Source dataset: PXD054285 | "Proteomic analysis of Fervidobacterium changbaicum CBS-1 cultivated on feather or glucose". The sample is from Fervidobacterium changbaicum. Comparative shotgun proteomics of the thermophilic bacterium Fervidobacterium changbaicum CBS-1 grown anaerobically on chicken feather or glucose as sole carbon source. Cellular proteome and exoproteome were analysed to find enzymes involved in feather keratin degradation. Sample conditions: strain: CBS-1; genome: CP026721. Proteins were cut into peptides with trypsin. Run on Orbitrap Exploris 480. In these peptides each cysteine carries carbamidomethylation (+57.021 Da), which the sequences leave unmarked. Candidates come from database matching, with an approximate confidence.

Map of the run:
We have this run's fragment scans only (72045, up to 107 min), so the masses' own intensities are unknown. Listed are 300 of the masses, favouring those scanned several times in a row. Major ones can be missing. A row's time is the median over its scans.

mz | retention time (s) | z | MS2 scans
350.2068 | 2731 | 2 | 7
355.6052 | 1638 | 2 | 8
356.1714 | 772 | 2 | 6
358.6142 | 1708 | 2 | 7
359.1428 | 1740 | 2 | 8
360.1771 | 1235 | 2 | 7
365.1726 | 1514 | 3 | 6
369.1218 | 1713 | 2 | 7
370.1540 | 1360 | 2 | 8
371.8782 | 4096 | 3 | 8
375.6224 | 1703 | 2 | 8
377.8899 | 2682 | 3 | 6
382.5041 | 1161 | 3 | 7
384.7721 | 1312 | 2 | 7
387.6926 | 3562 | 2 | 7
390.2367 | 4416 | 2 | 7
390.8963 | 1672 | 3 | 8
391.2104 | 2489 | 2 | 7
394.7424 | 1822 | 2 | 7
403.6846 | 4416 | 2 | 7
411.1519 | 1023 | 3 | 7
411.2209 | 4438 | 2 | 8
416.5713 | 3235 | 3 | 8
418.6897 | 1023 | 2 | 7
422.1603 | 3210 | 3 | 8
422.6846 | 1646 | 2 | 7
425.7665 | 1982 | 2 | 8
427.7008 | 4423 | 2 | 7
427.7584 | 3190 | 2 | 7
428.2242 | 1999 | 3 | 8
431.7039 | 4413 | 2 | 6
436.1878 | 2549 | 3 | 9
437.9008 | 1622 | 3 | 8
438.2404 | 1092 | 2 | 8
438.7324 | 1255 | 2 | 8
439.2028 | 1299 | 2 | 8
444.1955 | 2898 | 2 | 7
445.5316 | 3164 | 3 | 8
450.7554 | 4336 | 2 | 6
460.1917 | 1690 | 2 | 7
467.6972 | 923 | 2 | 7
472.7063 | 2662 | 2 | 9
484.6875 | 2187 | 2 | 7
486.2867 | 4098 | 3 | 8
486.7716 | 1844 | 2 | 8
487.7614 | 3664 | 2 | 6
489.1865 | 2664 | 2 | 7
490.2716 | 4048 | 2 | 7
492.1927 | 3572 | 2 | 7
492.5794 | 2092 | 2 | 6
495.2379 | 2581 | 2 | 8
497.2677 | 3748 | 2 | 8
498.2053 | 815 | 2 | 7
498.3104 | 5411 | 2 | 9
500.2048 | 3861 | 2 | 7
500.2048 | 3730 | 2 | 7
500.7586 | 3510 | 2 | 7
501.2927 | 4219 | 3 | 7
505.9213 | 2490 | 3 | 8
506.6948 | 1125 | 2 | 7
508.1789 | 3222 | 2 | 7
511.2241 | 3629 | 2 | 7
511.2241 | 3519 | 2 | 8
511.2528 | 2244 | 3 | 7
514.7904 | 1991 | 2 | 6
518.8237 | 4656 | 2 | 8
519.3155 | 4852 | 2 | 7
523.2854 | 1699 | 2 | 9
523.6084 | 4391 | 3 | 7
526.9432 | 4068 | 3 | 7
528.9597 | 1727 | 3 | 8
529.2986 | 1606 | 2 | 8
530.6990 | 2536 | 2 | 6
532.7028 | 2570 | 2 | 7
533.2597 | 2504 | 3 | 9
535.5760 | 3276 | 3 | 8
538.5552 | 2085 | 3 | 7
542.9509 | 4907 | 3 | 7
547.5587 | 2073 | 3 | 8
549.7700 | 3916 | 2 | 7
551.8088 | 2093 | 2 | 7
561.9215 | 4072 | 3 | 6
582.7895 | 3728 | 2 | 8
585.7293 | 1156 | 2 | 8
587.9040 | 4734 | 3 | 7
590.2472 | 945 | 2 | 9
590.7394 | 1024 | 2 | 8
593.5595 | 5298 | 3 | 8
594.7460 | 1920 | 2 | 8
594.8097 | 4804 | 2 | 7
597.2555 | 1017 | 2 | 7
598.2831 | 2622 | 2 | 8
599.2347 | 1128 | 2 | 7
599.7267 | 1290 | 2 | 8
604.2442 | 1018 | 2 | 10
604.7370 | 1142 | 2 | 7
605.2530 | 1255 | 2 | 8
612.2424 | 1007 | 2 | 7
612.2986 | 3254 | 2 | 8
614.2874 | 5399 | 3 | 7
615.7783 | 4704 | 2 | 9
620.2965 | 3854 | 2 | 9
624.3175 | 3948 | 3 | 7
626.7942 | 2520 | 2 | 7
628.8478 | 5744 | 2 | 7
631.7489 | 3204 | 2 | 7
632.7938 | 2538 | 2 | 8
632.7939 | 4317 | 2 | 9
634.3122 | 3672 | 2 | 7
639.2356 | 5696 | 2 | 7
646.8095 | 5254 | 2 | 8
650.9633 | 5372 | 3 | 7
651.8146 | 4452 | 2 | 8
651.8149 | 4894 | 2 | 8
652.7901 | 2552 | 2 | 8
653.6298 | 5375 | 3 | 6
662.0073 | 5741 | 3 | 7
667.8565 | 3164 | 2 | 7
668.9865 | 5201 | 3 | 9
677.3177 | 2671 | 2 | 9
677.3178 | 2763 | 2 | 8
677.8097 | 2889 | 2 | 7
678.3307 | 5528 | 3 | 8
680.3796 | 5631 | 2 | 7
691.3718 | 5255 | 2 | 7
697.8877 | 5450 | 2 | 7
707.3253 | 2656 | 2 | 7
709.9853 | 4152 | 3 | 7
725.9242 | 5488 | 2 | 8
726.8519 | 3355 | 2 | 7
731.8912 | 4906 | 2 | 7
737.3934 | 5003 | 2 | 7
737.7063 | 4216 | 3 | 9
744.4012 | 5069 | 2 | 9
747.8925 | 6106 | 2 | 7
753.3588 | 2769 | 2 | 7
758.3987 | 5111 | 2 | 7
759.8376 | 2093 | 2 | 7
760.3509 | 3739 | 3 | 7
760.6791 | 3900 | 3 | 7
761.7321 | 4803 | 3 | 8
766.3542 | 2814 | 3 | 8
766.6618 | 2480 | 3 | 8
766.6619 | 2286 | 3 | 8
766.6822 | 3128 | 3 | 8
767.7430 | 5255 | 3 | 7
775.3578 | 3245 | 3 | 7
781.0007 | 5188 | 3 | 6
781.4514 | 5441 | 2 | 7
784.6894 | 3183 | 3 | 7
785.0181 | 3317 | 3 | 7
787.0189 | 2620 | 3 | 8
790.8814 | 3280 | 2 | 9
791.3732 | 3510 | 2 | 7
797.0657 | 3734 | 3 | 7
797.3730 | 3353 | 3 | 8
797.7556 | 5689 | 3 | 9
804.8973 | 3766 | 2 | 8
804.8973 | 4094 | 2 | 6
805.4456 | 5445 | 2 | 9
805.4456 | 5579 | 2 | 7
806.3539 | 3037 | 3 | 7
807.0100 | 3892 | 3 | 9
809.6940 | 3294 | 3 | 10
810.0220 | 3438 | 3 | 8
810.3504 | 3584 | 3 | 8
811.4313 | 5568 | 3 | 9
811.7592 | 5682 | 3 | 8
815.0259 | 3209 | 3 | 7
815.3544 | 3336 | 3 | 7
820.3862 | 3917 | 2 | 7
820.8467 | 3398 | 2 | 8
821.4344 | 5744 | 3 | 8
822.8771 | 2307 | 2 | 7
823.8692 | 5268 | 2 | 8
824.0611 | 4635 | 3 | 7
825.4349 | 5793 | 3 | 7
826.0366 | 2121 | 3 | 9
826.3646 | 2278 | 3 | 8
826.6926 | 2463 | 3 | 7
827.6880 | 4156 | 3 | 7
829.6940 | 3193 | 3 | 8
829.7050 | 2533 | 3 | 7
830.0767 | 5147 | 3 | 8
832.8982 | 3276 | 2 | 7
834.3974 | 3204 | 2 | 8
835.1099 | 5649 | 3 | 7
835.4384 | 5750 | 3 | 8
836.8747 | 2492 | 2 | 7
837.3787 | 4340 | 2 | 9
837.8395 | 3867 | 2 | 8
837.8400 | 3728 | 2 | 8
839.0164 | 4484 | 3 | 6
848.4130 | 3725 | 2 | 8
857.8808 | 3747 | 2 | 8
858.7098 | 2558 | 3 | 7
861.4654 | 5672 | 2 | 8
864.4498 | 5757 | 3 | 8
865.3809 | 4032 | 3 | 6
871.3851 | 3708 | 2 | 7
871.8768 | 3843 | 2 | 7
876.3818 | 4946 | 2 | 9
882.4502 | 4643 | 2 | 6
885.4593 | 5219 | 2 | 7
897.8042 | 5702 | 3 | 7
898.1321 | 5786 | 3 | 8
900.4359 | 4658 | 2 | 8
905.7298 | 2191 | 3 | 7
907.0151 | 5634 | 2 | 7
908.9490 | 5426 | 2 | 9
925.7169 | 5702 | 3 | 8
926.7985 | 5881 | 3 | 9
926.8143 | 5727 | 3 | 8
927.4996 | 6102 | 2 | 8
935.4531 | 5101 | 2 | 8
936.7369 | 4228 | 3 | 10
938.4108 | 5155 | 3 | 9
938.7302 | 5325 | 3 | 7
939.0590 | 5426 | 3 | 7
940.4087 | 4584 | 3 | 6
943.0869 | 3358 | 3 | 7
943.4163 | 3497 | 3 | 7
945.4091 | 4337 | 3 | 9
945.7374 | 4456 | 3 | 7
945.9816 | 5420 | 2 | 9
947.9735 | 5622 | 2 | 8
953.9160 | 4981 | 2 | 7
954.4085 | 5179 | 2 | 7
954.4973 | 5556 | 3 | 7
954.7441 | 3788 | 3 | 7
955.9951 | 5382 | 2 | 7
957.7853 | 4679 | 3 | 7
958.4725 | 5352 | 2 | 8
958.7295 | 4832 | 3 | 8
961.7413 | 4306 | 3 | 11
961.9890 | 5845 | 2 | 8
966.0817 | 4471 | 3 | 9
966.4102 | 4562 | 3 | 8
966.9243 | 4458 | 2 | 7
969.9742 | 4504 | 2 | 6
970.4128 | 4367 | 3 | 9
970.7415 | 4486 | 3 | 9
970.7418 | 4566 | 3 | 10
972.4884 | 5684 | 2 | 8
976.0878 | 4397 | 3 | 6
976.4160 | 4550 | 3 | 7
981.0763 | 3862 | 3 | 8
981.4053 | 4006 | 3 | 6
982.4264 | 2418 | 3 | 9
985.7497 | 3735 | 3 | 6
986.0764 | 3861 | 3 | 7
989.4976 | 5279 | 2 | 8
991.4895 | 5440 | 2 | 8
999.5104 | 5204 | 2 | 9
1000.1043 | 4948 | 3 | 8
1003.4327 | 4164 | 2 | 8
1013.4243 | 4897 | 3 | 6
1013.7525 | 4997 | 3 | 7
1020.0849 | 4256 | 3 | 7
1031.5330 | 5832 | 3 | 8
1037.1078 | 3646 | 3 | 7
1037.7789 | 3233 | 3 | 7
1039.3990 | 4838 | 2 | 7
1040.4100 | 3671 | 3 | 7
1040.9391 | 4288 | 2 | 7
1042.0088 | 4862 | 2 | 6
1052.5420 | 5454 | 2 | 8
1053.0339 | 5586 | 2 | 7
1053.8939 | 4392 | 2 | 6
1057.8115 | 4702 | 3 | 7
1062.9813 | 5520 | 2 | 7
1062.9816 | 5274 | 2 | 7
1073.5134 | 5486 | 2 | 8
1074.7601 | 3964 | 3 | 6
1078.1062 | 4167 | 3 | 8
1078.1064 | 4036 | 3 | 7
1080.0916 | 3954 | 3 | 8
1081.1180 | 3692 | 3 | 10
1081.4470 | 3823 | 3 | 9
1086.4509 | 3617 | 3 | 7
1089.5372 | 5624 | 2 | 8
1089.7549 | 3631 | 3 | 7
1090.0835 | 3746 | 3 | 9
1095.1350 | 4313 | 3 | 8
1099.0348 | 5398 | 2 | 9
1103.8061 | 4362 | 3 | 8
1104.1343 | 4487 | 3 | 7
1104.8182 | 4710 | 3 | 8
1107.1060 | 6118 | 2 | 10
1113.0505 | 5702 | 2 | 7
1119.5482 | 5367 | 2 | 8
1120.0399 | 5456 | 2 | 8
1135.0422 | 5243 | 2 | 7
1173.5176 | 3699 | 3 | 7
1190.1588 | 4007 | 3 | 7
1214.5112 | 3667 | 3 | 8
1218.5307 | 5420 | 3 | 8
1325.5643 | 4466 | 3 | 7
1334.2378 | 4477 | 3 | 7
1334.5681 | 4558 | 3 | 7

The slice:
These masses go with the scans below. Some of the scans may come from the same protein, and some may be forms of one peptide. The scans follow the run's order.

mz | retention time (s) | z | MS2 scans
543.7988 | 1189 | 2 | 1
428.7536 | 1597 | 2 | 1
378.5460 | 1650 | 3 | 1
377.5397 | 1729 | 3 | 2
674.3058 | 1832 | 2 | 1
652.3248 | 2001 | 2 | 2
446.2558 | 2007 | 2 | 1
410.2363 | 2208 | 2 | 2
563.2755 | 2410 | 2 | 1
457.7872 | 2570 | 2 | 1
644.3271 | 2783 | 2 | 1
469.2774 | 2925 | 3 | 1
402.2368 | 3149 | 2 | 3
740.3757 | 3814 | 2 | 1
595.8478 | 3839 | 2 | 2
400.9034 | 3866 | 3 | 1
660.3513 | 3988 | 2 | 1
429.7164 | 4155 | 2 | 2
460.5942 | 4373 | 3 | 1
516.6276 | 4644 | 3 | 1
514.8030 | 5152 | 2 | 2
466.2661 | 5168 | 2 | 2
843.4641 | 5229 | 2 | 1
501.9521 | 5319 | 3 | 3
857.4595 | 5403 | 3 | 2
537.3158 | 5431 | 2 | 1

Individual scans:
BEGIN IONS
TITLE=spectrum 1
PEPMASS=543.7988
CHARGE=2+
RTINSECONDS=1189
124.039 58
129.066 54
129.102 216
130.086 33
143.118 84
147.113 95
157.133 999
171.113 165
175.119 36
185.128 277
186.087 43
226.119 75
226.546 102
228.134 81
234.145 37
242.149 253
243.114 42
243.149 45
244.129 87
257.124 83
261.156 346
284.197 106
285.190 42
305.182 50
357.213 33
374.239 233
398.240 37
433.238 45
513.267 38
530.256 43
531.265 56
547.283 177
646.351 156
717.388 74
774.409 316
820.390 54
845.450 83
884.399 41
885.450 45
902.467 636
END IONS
Annotated peaks:
129.066 → internal-GA
129.102 → y1-H2O
130.086 → y1-NH3
143.118 → internal-IG-CO
147.113 → y1
157.133 → a2
171.113 → internal-IG
185.128 → b2
186.087 → internal-GAG
228.134 → internal-GAV
234.145 → y2
242.149 → b3
257.124 → internal-GAGA
305.182 → y3
433.238 → y4
530.256 → y5-NH3
547.283 → y5
646.351 → y6
717.388 → y7
774.409 → y8
845.450 → y9
885.450 → y10-NH3
902.467 → y10
Assignment: AIGAGAVNQASK, probability 99%

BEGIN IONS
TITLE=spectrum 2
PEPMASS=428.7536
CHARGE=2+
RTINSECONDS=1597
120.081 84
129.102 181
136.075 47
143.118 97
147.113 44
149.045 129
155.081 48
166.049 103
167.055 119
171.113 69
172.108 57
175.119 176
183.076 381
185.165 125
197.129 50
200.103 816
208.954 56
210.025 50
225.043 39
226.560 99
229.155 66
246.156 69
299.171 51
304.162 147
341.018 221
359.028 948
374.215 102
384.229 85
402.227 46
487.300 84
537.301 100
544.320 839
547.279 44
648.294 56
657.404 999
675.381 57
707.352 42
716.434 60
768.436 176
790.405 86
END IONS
Annotated peaks:
143.118 → internal-IG-CO
171.113 → internal-IG
172.108 → a2
175.119 → y1
183.076 → b2-NH3
200.103 → b2
246.156 → y2
299.171 → internal-QIG
374.215 → y3
487.300 → y4
544.320 → y5
657.404 → y6
768.436 → y7-NH3
Assignment: AQIGLQAR, probability 99%

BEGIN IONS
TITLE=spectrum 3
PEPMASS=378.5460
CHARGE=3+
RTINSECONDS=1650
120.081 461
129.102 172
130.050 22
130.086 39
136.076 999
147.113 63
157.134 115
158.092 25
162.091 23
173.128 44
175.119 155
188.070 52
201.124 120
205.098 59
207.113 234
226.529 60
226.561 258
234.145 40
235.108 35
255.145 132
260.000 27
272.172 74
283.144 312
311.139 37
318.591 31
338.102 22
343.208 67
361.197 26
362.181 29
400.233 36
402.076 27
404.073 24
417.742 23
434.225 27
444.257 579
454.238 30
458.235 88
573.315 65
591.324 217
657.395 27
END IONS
Annotated peaks:
129.102 → y1-H2O
130.086 → y1-NH3
147.113 → y1
157.134 → a2
201.124 → y2-NH3
361.197 → y6^2+
417.742 → y7^2+
657.395 → y6-CH4SO
Assignment: ALDIKEM(ox)VAK, probability 60% / other, probability 40%

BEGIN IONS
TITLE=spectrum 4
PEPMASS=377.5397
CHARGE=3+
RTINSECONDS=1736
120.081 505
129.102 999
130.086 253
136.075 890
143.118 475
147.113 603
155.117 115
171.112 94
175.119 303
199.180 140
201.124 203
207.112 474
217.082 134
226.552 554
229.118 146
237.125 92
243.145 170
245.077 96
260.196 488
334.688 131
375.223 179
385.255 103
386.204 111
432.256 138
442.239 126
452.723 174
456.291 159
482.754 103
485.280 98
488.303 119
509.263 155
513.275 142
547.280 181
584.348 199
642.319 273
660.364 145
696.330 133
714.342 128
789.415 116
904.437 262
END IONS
Annotated peaks:
175.119 → y1
199.180 → a2
386.204 → y6-H2O^2+
432.256 → y3
452.723 → y7^2+
509.263 → y8^2+
547.280 → y4
660.364 → y5
789.415 → y6
904.437 → y7
Assignment: IIDELDKER, probability 99%

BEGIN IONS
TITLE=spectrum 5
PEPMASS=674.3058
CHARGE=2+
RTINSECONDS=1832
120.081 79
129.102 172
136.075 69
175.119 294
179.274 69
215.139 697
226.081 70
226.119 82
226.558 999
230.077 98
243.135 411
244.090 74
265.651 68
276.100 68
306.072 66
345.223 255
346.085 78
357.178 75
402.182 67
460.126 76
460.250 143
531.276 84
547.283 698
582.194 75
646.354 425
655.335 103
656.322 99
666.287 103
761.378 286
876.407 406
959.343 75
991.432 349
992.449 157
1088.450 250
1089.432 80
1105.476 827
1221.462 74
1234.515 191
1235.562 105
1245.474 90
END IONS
Annotated peaks:
175.119 → y1
215.139 → a2
230.077 → internal-ND
243.135 → b2
345.223 → y3
346.085 → internal-DDD
357.178 → b3
460.250 → y4
547.283 → y5
646.354 → y6
761.378 → y7
876.407 → y8
991.432 → y9
1088.450 → y10-NH3
1105.476 → y10
1234.515 → y11
Assignment: LENDDDVSDVAR, probability 99%

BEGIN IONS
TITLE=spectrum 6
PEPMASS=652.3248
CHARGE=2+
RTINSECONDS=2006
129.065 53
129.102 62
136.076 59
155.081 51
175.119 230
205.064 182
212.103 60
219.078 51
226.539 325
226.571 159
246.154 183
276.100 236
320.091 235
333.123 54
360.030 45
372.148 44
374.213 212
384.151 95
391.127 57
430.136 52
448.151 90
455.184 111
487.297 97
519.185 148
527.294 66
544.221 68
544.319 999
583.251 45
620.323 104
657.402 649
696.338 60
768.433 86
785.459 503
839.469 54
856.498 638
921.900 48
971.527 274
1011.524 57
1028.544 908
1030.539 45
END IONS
Against scan 2, the neutral mass is about 447.14 Da heavier. The peaks in common include scan 2's y1, y2, y3, y4, y5 and y6.
Annotated peaks:
129.065 → b2
175.119 → y1
205.064 → internal-M(ox)G
212.103 → b3-CH4SO
219.078 → internal-AM(ox)
246.154 → y2
276.100 → b3
320.091 → internal-M(ox)GD
333.123 → b4
372.148 → internal-GDAQ
374.213 → y3
384.151 → b5-CH4SO
391.127 → internal-AM(ox)GD
430.136 → b5-H2O
448.151 → b5
455.184 → b6-CH4SO
487.297 → y4
519.185 → b6
527.294 → y5-NH3
544.319 → y5
620.323 → p-CH4SO^2+
657.402 → y6
768.433 → y7-NH3
785.459 → y7
839.469 → y8-NH3
856.498 → y8
971.527 → y9
1011.524 → y10-NH3
1028.544 → y10
Assignment: GAM(ox)GDAQIGLQAR, probability 99%

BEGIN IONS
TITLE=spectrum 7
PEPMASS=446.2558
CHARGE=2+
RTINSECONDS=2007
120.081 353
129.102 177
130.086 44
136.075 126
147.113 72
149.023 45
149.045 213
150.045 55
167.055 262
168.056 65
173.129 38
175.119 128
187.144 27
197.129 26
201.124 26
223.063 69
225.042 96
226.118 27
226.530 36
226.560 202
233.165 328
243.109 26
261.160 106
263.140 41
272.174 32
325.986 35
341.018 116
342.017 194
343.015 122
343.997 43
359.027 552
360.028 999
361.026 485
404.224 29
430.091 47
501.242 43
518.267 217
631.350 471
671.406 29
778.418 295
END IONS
Annotated peaks:
120.081 → immonium F
175.119 → y1
233.165 → a2
261.160 → b2
404.224 → y3
501.242 → y4-NH3
518.267 → y4
631.350 → y5
778.418 → y6
Assignment: IFINQTR, probability 99%

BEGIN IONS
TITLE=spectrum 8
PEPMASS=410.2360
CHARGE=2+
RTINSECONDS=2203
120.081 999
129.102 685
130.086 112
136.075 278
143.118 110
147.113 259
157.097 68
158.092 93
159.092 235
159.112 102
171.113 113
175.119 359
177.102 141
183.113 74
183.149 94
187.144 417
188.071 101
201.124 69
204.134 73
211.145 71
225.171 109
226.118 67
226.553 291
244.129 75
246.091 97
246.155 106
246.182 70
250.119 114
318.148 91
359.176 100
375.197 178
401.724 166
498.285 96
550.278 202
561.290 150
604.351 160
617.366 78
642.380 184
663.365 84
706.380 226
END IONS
Annotated peaks:
129.102 → y1-H2O
130.086 → y1-NH3
143.118 → a2
147.113 → y1
171.113 → b2
318.148 → b3
401.724 → p-NH3^2+
642.380 → y6-CH4SO
706.380 → y6
Assignment: LGM(ox)LLEK, probability 98%

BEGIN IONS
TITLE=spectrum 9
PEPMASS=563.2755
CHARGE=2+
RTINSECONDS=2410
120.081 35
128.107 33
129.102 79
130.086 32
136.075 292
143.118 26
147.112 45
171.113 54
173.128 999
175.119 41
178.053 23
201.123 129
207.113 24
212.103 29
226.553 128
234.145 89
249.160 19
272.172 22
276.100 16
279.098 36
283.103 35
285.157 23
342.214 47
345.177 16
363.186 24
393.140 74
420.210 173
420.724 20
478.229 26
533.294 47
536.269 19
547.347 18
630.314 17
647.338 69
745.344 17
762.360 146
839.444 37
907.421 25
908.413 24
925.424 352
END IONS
Annotated peaks:
129.102 → y1-H2O
130.086 → y1-NH3
136.075 → immonium Y
143.118 → internal-IG-CO
147.112 → y1
171.113 → internal-IG
173.128 → a2
201.123 → b2
234.145 → y2
279.098 → internal-YD
285.157 → internal-NIG
345.177 → y3-H2O
363.186 → y3
393.140 → internal-YDN
420.210 → y4
533.294 → y5
630.314 → y6-NH3
647.338 → y6
745.344 → b7-H2O
762.360 → y7
907.421 → y8-H2O
908.413 → y8-NH3
925.424 → y8
Assignment: SIYDNIGESK, probability 99%

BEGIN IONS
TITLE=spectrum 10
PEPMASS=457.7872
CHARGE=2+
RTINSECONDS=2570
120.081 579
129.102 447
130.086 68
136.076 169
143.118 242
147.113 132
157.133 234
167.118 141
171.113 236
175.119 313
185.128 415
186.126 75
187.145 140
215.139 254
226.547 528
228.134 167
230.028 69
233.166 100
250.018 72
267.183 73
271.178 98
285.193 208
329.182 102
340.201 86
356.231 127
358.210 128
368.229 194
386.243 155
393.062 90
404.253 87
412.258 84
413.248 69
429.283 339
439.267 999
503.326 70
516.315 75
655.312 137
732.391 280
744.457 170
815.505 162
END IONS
Annotated peaks:
129.102 → y1-H2O
130.086 → y1-NH3
143.118 → a2
147.113 → y1
171.113 → b2
228.134 → b3
386.243 → y4-H2O
404.253 → y4
412.258 → b5
503.326 → y5
744.457 → y8
815.505 → y9
Assignment: VAGAIVGSLK, probability 99%

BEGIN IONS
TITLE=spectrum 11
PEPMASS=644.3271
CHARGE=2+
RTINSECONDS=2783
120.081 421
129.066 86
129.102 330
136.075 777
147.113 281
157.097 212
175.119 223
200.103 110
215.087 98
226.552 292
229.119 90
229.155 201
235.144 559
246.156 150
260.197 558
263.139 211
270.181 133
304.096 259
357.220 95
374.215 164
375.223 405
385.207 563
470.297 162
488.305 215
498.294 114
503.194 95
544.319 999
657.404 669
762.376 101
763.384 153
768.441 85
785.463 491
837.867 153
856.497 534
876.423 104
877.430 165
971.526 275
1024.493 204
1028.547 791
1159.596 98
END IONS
Compared with scan 6, this peptide measures about 16.00 Da lighter. Shared peaks include that scan's y2, y3, y5, y6, y7, y8, y9 and y10. Moved by the same mass: that scan's b6 to 503.194.
Annotated peaks:
129.066 → b2
175.119 → y1
200.103 → internal-AQ
246.156 → y2
304.096 → internal-MGD
374.215 → y3
503.194 → b6
544.319 → y5
657.404 → y6
768.441 → y7-NH3
785.463 → y7
856.497 → y8
971.526 → y9
1024.493 → b11-H2O
1028.547 → y10
1159.596 → y11
Assignment: GAMGDAQIGLQAR, probability 99%

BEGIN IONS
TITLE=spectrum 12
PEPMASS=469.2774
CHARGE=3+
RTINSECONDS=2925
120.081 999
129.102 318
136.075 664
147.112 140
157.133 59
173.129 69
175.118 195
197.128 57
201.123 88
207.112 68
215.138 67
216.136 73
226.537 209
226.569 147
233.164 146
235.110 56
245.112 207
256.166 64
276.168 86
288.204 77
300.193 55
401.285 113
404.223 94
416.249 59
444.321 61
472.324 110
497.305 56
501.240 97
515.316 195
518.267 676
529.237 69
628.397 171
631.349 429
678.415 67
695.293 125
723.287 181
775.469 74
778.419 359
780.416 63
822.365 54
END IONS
Against scan 7, this peptide measures about 514.31 Da heavier. The peaks in common include scan 7's y1, y3, y4, y5 and y6. Moved by the same mass: scan 7's b2 to 775.469 (b7 here).
Annotated peaks:
120.081 → immonium F
173.129 → internal-TV-CO
175.118 → y1
201.123 → internal-TV
216.136 → b2
276.168 → y2
300.193 → internal-TVV
404.223 → y3
416.249 → b4
497.305 → b5-H2O
501.240 → y4-NH3
515.316 → b5
518.267 → y4
628.397 → b6
631.349 → y5
775.469 → b7
778.419 → y6
Assignment: SKTVVIFINQTR, probability 99%

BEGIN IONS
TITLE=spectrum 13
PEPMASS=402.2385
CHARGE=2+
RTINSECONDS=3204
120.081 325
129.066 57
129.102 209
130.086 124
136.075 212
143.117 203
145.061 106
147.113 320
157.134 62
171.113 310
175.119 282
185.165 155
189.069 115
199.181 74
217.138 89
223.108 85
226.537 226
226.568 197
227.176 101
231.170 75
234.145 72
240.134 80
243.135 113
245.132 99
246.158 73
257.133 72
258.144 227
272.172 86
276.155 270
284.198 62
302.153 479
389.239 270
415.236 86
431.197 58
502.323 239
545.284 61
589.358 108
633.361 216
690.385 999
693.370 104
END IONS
Compared with scan 8, the neutral mass is about 16.00 Da lighter. Recurring here: scan 8's b2 and y1. Shifted by that mass: scan 8's b3 to 302.153, y6 to 690.385.
Annotated peaks:
129.102 → y1-H2O
130.086 → y1-NH3
143.117 → a2
147.113 → y1
171.113 → b2
189.069 → internal-GM
199.181 → internal-LL-CO
217.138 → internal-ML-CO
227.176 → internal-LL
243.135 → internal-LE
245.132 → internal-ML
258.144 → y2-H2O
276.155 → y2
302.153 → b3
389.239 → y3
415.236 → b4
502.323 → y4
633.361 → y5
690.385 → y6
Assignment: LGMLLEK, probability 99%

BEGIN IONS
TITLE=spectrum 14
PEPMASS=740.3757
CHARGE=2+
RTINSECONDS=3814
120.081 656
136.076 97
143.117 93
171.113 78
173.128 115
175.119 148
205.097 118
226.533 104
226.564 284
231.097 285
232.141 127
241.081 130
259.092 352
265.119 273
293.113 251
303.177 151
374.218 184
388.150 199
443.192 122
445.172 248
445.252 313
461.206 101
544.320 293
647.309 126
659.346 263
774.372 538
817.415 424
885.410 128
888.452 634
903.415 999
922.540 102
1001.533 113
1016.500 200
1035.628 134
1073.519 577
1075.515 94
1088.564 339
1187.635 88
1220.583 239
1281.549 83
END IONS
Annotated peaks:
136.076 → immonium Y
175.119 → y1
265.119 → a2
293.113 → b2
303.177 → y2
461.206 → b4-H2O
647.309 → y5
817.415 → y7
888.452 → y8
1001.533 → y9
1088.564 → y10
1187.635 → y11
Assignment: EYVSIAGLTENQR, probability 99%

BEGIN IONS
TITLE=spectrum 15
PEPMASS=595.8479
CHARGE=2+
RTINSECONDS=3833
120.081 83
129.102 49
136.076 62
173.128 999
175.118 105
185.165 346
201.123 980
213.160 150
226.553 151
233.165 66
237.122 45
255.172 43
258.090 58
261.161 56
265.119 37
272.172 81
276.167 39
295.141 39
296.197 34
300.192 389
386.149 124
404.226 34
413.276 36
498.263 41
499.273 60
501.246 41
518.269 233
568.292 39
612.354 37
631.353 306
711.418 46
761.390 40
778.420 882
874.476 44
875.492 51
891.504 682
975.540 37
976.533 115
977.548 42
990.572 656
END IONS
Against scan 12, the neutral mass is about 215.13 Da lighter. Shared peaks include that scan's y1, y2, y3, y4, y5 and y6. Moved by the same mass: scan 12's b4 to 201.123 (b2 here), b5 to 300.192 (b3 here), b6 to 413.276 (b4 here).
Annotated peaks:
120.081 → immonium F
173.128 → a2
175.118 → y1
185.165 → internal-VI-CO
201.123 → b2
213.160 → internal-VI
233.165 → internal-IF-CO
261.161 → internal-IF
276.167 → y2
300.192 → b3
404.226 → y3
413.276 → b4
501.246 → y4-NH3
518.269 → y4
631.353 → y5
761.390 → y6-NH3
778.420 → y6
874.476 → y7-NH3
891.504 → y7
990.572 → y8
Assignment: TVVIFINQTR, probability 99%

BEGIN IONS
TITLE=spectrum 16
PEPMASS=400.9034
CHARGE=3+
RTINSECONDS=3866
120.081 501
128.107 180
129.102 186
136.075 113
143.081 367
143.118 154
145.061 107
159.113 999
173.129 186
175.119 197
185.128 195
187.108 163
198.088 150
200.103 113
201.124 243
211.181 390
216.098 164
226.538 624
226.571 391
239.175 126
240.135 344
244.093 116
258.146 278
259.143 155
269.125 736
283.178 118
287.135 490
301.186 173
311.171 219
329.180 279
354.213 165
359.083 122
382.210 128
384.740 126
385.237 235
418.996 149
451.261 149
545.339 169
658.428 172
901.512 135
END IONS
Annotated peaks:
159.113 → a2
175.119 → y1
187.108 → b2
384.740 → y6-H2O^2+
385.237 → y6-NH3^2+
451.261 → y7^2+
545.339 → y4
658.428 → y5
901.512 → y7
Assignment: SVLDQLIEKR, probability 99%

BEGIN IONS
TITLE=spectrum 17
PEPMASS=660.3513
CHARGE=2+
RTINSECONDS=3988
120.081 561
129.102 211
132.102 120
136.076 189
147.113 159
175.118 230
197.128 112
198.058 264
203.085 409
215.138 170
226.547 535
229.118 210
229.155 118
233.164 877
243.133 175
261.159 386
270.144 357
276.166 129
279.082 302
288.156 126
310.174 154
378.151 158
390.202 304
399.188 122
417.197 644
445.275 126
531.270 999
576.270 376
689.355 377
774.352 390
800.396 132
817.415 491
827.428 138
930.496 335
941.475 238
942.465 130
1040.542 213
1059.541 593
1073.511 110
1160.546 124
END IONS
Annotated peaks:
120.081 → immonium F
175.118 → y1
215.138 → internal-IE-CO
233.164 → a2
243.133 → internal-IE
261.159 → b2
276.166 → y2
390.202 → b3
576.270 → y5
689.355 → y6
817.415 → y7
930.496 → y8
1059.541 → y9
Assignment: FIEIQIGNETR, probability 99%

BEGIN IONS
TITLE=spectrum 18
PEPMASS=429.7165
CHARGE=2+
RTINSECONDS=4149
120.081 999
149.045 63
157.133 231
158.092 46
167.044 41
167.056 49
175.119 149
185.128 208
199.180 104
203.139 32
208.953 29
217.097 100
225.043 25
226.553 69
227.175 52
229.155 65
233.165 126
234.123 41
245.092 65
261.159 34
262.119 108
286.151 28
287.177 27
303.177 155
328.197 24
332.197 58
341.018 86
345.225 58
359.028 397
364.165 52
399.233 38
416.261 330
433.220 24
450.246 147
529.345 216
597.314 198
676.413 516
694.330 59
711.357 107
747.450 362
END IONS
Annotated peaks:
120.081 → immonium F
158.092 → y1-NH3
175.119 → y1
234.123 → a2
245.092 → b2-NH3
262.119 → b2
286.151 → y3-NH3
303.177 → y3
433.220 → y4-NH3
450.246 → y4
597.314 → y5
694.330 → y6-NH3
711.357 → y6
Assignment: FNFFGAR, probability 99%

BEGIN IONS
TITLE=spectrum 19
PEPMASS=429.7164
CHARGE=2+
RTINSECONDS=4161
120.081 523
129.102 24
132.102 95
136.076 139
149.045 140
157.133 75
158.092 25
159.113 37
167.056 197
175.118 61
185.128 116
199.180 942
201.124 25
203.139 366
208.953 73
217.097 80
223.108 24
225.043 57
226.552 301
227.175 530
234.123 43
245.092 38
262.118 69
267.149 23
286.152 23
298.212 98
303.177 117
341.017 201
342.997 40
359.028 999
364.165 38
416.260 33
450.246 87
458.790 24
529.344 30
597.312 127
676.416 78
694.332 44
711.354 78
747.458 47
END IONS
The same precursor as scan 18 and at about the same time. The peaks in common include that scan's b2, y1, y3, y4, y5 and y6.
Annotated peaks:
120.081 → immonium F
158.092 → y1-NH3
175.118 → y1
234.123 → a2
245.092 → b2-NH3
262.118 → b2
286.152 → y3-NH3
303.177 → y3
450.246 → y4
597.312 → y5
694.332 → y6-NH3
711.354 → y6
Assignment: FNFFGAR, probability 99%

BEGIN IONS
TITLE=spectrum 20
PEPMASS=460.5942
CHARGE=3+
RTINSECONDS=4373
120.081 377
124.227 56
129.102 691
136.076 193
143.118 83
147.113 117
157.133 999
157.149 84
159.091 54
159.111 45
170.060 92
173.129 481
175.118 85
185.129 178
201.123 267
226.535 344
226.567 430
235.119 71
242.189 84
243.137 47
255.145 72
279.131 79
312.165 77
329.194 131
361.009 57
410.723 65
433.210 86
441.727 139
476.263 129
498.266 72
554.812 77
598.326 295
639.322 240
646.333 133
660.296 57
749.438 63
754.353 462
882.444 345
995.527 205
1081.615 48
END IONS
Annotated peaks:
120.081 → immonium F
136.076 → immonium Y
157.133 → a2
173.129 → internal-IS-CO
175.118 → y1
185.129 → b2
201.123 → internal-IS
255.145 → y2-NH3
312.165 → y3-NH3
329.194 → y3
433.210 → y7-NH3^2+
441.727 → y7^2+
476.263 → y4
498.266 → y8^2+
554.812 → b10^2+
598.326 → y10^2+
639.322 → y5
754.353 → y6
882.444 → y7
995.527 → y8
Assignment: AISLLKDYFGPR, probability 99%

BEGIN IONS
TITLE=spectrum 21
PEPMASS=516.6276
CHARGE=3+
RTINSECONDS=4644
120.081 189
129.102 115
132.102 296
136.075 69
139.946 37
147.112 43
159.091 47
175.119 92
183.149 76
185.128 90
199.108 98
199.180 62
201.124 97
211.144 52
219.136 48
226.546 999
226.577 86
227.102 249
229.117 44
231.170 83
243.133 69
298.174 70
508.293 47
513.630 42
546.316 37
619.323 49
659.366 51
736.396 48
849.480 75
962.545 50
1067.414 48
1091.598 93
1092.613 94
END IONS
Annotated peaks:
132.102 → y1
231.170 → y2
508.293 → b4
546.316 → b9^2+
659.366 → b11^2+
736.396 → b6
849.480 → b7
1091.598 → b9
Assignment: LKEHLDLLEPEVL, probability 99%

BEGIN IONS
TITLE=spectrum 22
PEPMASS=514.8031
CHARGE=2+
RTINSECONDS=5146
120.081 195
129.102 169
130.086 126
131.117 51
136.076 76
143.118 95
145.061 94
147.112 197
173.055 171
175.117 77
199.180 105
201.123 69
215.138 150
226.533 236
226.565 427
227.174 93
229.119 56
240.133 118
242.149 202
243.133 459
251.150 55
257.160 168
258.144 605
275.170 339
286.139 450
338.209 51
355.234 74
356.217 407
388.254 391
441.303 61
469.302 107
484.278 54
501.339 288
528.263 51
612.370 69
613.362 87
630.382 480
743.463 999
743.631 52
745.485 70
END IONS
Annotated peaks:
129.102 → y1-H2O
130.086 → y1-NH3
145.061 → a2
147.112 → y1
173.055 → b2
199.180 → internal-IL-CO
215.138 → internal-LE-CO
227.174 → internal-IL
242.149 → internal-LQ
243.133 → internal-LE
257.160 → y2-H2O
258.144 → a3
275.170 → y2
286.139 → b3
338.209 → internal-ILE-H2O
355.234 → internal-ILQ
356.217 → internal-ILE
388.254 → y3
469.302 → internal-ILEI
484.278 → internal-EILQ
501.339 → y4
528.263 → b5
612.370 → y5-H2O
613.362 → y5-NH3
630.382 → y5
743.463 → y6
Assignment: DGILEILQK, probability 99%

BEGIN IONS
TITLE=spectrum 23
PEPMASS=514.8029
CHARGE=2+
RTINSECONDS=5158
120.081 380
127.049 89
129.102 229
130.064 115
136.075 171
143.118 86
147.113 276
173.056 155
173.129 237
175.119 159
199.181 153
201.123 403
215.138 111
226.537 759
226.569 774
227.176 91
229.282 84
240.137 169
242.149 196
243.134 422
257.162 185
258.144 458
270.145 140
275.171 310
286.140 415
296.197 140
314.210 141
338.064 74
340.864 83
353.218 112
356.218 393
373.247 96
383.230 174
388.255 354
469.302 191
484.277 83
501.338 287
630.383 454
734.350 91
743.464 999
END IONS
Same precursor as scan 22 and at about the same time. Recurring here: that scan's b2, b3, y1, y2, y3, y4, y5 and y6.
Annotated peaks:
129.102 → y1-H2O
147.113 → y1
173.056 → b2
257.162 → y2-H2O
258.144 → a3
275.171 → y2
286.140 → b3
356.218 → internal-ILE
388.255 → y3
469.302 → internal-ILEI
484.277 → internal-EILQ
501.338 → y4
630.383 → y5
743.464 → y6
Assignment: DGILEILQK, probability 99%

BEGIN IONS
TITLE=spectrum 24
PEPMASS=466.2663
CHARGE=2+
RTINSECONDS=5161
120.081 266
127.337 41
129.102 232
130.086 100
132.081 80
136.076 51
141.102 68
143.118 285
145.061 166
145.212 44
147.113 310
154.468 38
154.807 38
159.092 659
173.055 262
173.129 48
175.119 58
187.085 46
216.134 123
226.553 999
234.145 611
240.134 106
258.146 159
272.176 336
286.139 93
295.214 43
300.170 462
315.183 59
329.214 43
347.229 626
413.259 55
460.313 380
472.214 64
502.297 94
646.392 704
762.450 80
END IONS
Annotated peaks:
129.102 → y1-H2O
130.086 → y1-NH3
145.061 → a2
147.113 → y1
159.092 → immonium W
173.055 → b2
216.134 → y2-H2O
234.145 → y2
258.146 → a3
272.176 → internal-LW-CO
286.139 → b3
300.170 → internal-LW
315.183 → y5-NH3^2+
329.214 → y3-H2O
347.229 → y3
460.313 → y4
472.214 → b4
646.392 → y5
Assignment: DGLWILSK, probability 99%

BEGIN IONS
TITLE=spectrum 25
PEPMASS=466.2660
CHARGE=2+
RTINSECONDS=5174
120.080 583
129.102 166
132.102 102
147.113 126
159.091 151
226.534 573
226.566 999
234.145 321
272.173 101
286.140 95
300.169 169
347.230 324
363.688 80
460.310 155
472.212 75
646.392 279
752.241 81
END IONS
The same precursor as scan 24 and at about the same time. Recurring here: scan 24's b3, y1, y2, y3, y4 and y5.
Annotated peaks:
129.102 → y1-H2O
147.113 → y1
159.091 → immonium W
234.145 → y2
286.140 → b3
347.230 → y3
460.310 → y4
646.392 → y5
Assignment: DGLWILSK, probability 99%

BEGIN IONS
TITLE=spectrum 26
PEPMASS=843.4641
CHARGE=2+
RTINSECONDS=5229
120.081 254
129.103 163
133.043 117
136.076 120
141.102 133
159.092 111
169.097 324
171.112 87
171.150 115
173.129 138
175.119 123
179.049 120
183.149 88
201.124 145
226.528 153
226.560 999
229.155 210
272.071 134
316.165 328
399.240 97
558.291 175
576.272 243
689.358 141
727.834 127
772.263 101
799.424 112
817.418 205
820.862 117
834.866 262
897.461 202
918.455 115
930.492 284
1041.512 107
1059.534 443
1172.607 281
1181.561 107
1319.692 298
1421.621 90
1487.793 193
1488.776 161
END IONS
Against scan 17, this peptide measures about 366.23 Da heavier. Shared peaks include scan 17's y1, y5, y6, y7, y8 and y9.
Annotated peaks:
120.081 → immonium F
171.150 → a2
175.119 → y1
316.165 → internal-PAF
558.291 → internal-PAFIE
576.272 → y5
689.358 → y6
817.418 → y7
930.492 → y8
1041.512 → y9-H2O
1059.534 → y9
1172.607 → y10
1319.692 → y11
1487.793 → y13
Assignment: VVPAFIEIQIGNETR, probability 99%

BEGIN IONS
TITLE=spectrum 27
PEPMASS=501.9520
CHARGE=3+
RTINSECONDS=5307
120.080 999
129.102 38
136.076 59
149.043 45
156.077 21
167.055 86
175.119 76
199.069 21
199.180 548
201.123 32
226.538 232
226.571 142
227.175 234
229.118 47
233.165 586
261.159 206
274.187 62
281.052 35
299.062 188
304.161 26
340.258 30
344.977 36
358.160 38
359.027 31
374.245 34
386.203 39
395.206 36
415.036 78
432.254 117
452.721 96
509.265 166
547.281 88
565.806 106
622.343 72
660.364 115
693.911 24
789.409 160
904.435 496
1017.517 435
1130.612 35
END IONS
Relative to scan 4, the neutral mass is about 373.24 Da heavier. The peaks in common include scan 4's y1, y3, y4, y5, y6, y7, y7^2+ and y8^2+.
Annotated peaks:
120.080 → immonium F
175.119 → y1
199.180 → internal-LL-CO
201.123 → internal-ID-CO
227.175 → internal-LL
229.118 → internal-ID
233.165 → a2
261.159 → b2
304.161 → y2
340.258 → internal-LLI
358.160 → internal-IDE
374.245 → b3
386.203 → y6-H2O^2+
395.206 → y6^2+
432.254 → y3
452.721 → y7^2+
509.265 → y8^2+
547.281 → y4
565.806 → y9^2+
622.343 → y10^2+
660.364 → y5
789.409 → y6
904.435 → y7
1017.517 → y8
1130.612 → y9
Assignment: FLLIIDELDKER, probability 99%

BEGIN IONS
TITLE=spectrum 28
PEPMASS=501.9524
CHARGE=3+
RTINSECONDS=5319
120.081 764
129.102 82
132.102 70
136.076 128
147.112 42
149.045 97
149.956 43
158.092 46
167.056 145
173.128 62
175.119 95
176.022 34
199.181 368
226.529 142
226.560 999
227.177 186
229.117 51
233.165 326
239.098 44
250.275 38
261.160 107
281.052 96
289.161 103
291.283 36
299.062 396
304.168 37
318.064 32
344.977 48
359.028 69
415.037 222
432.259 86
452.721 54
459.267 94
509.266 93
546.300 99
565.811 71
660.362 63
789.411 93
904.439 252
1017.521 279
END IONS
The same precursor as scan 27 and at about the same time. Recurring here: scan 27's y3, y5, y6, y7, y7^2+, y8, y8^2+ and y9^2+.
Annotated peaks:
120.081 → immonium F
158.092 → y1-NH3
175.119 → y1
233.165 → a2
261.160 → b2
304.168 → y2
432.259 → y3
452.721 → y7^2+
509.266 → y8^2+
565.811 → y9^2+
660.362 → y5
789.411 → y6
904.439 → y7
1017.521 → y8
Assignment: FLLIIDELDKER, probability 99%

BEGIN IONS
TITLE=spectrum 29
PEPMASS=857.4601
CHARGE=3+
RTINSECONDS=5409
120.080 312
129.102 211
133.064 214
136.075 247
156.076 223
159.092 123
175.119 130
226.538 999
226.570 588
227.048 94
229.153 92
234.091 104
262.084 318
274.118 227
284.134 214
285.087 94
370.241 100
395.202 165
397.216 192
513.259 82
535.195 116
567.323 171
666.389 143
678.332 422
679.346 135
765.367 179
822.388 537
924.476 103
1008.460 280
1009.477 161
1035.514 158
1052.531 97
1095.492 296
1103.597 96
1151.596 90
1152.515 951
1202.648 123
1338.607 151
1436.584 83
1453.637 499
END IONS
Annotated peaks: -
Assignment: unknown

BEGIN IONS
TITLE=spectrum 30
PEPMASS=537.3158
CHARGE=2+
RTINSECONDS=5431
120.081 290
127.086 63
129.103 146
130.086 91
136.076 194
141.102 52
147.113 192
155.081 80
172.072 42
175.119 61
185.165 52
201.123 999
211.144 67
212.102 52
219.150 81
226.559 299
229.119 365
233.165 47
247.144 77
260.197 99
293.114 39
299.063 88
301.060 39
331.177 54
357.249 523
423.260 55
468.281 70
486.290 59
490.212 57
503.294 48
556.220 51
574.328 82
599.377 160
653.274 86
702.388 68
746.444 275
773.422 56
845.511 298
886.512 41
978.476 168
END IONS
Annotated peaks:
120.081 → immonium F
129.103 → y1-H2O
130.086 → y1-NH3
147.113 → y1
201.123 → a2
211.144 → internal-PL
219.150 → internal-VF-CO
229.119 → b2
247.144 → internal-VF
260.197 → y2
357.249 → y3
423.260 → y7^2+
468.281 → y4-H2O
486.290 → y4
599.377 → y5
746.444 → y6
845.511 → y7
Assignment: DIVFLEPLK, probability 99%

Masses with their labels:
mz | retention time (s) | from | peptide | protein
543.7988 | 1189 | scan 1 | AIGAGAVNQASK | Stage V sporulation protein S (A0ABX5QQ55)
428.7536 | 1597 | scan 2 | AQIGLQAR | recA
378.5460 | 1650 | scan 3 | ALDIKEM(ox)VAK (uncertain) | ATPase (A0ABX5QVJ1), if the peptide is right
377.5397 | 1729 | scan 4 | IIDELDKER | ATPase (A0ABX5QVJ1)
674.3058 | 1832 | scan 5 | LENDDDVSDVAR | ATPase (A0ABX5QVJ1)
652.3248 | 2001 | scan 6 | GAM(ox)GDAQIGLQAR | recA
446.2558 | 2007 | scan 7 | IFINQTR | recA
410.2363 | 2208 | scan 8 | LGM(ox)LLEK | ATPase (A0ABX5QVJ1)
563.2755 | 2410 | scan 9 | SIYDNIGESK | ATPase (A0ABX5QVJ1)
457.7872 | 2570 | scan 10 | VAGAIVGSLK | Stage V sporulation protein S (A0ABX5QQ55)
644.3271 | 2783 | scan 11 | GAMGDAQIGLQAR | recA
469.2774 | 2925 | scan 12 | SKTVVIFINQTR | recA
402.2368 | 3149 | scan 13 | LGMLLEK | ATPase (A0ABX5QVJ1)
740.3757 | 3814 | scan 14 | EYVSIAGLTENQR | ATPase (A0ABX5QVJ1)
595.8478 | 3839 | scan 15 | TVVIFINQTR | recA
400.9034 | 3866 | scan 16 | SVLDQLIEKR | ATPase (A0ABX5QVJ1)
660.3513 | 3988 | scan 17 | FIEIQIGNETR | Stage V sporulation protein S (A0ABX5QQ55)
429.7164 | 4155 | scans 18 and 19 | FNFFGAR | ATPase (A0ABX5QVJ1)
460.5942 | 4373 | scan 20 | AISLLKDYFGPR | ATPase (A0ABX5QVJ1)
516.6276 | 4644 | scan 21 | LKEHLDLLEPEVL | ATPase (A0ABX5QVJ1)
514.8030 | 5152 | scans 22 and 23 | DGILEILQK | ATPase (A0ABX5QVJ1)
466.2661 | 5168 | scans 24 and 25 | DGLWILSK | ATPase (A0ABX5QVJ1)
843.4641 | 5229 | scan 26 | VVPAFIEIQIGNETR | Stage V sporulation protein S (A0ABX5QQ55)
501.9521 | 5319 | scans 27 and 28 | FLLIIDELDKER | ATPase (A0ABX5QVJ1)
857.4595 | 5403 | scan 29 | unknown | -
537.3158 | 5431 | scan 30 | DIVFLEPLK | ATPase (A0ABX5QVJ1)

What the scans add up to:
- Scans 1, 10, 17 and 26: 4 peptides of Stage V sporulation protein S (CBS1_00180, A0ABX5QQ55). These scans cover residues 15-24, 33-44 and 62-76 of its 88 residues.
- Scans 2, 6, 7, 11, 12 and 15: 5 peptides of Protein RecA (recA, A0ABX5QSM3). These scans cover residues 158-170 and 186-197 of its 356 residues.
- Scans 4, 5, 8, 9, 13, 14, 16, 18, 19, 20, 21, 22, 23, 24, 25, 27, 28 and 30: 13 peptides of ATPase (CBS1_08875, A0ABX5QVJ1). These scans cover residues 98-109, 147-153, 156-162, 170-181, 234-242, 254-266, 279-296, 312-324, 326-346 and 356-365 of its 385 residues. Scan 3 may belong here too.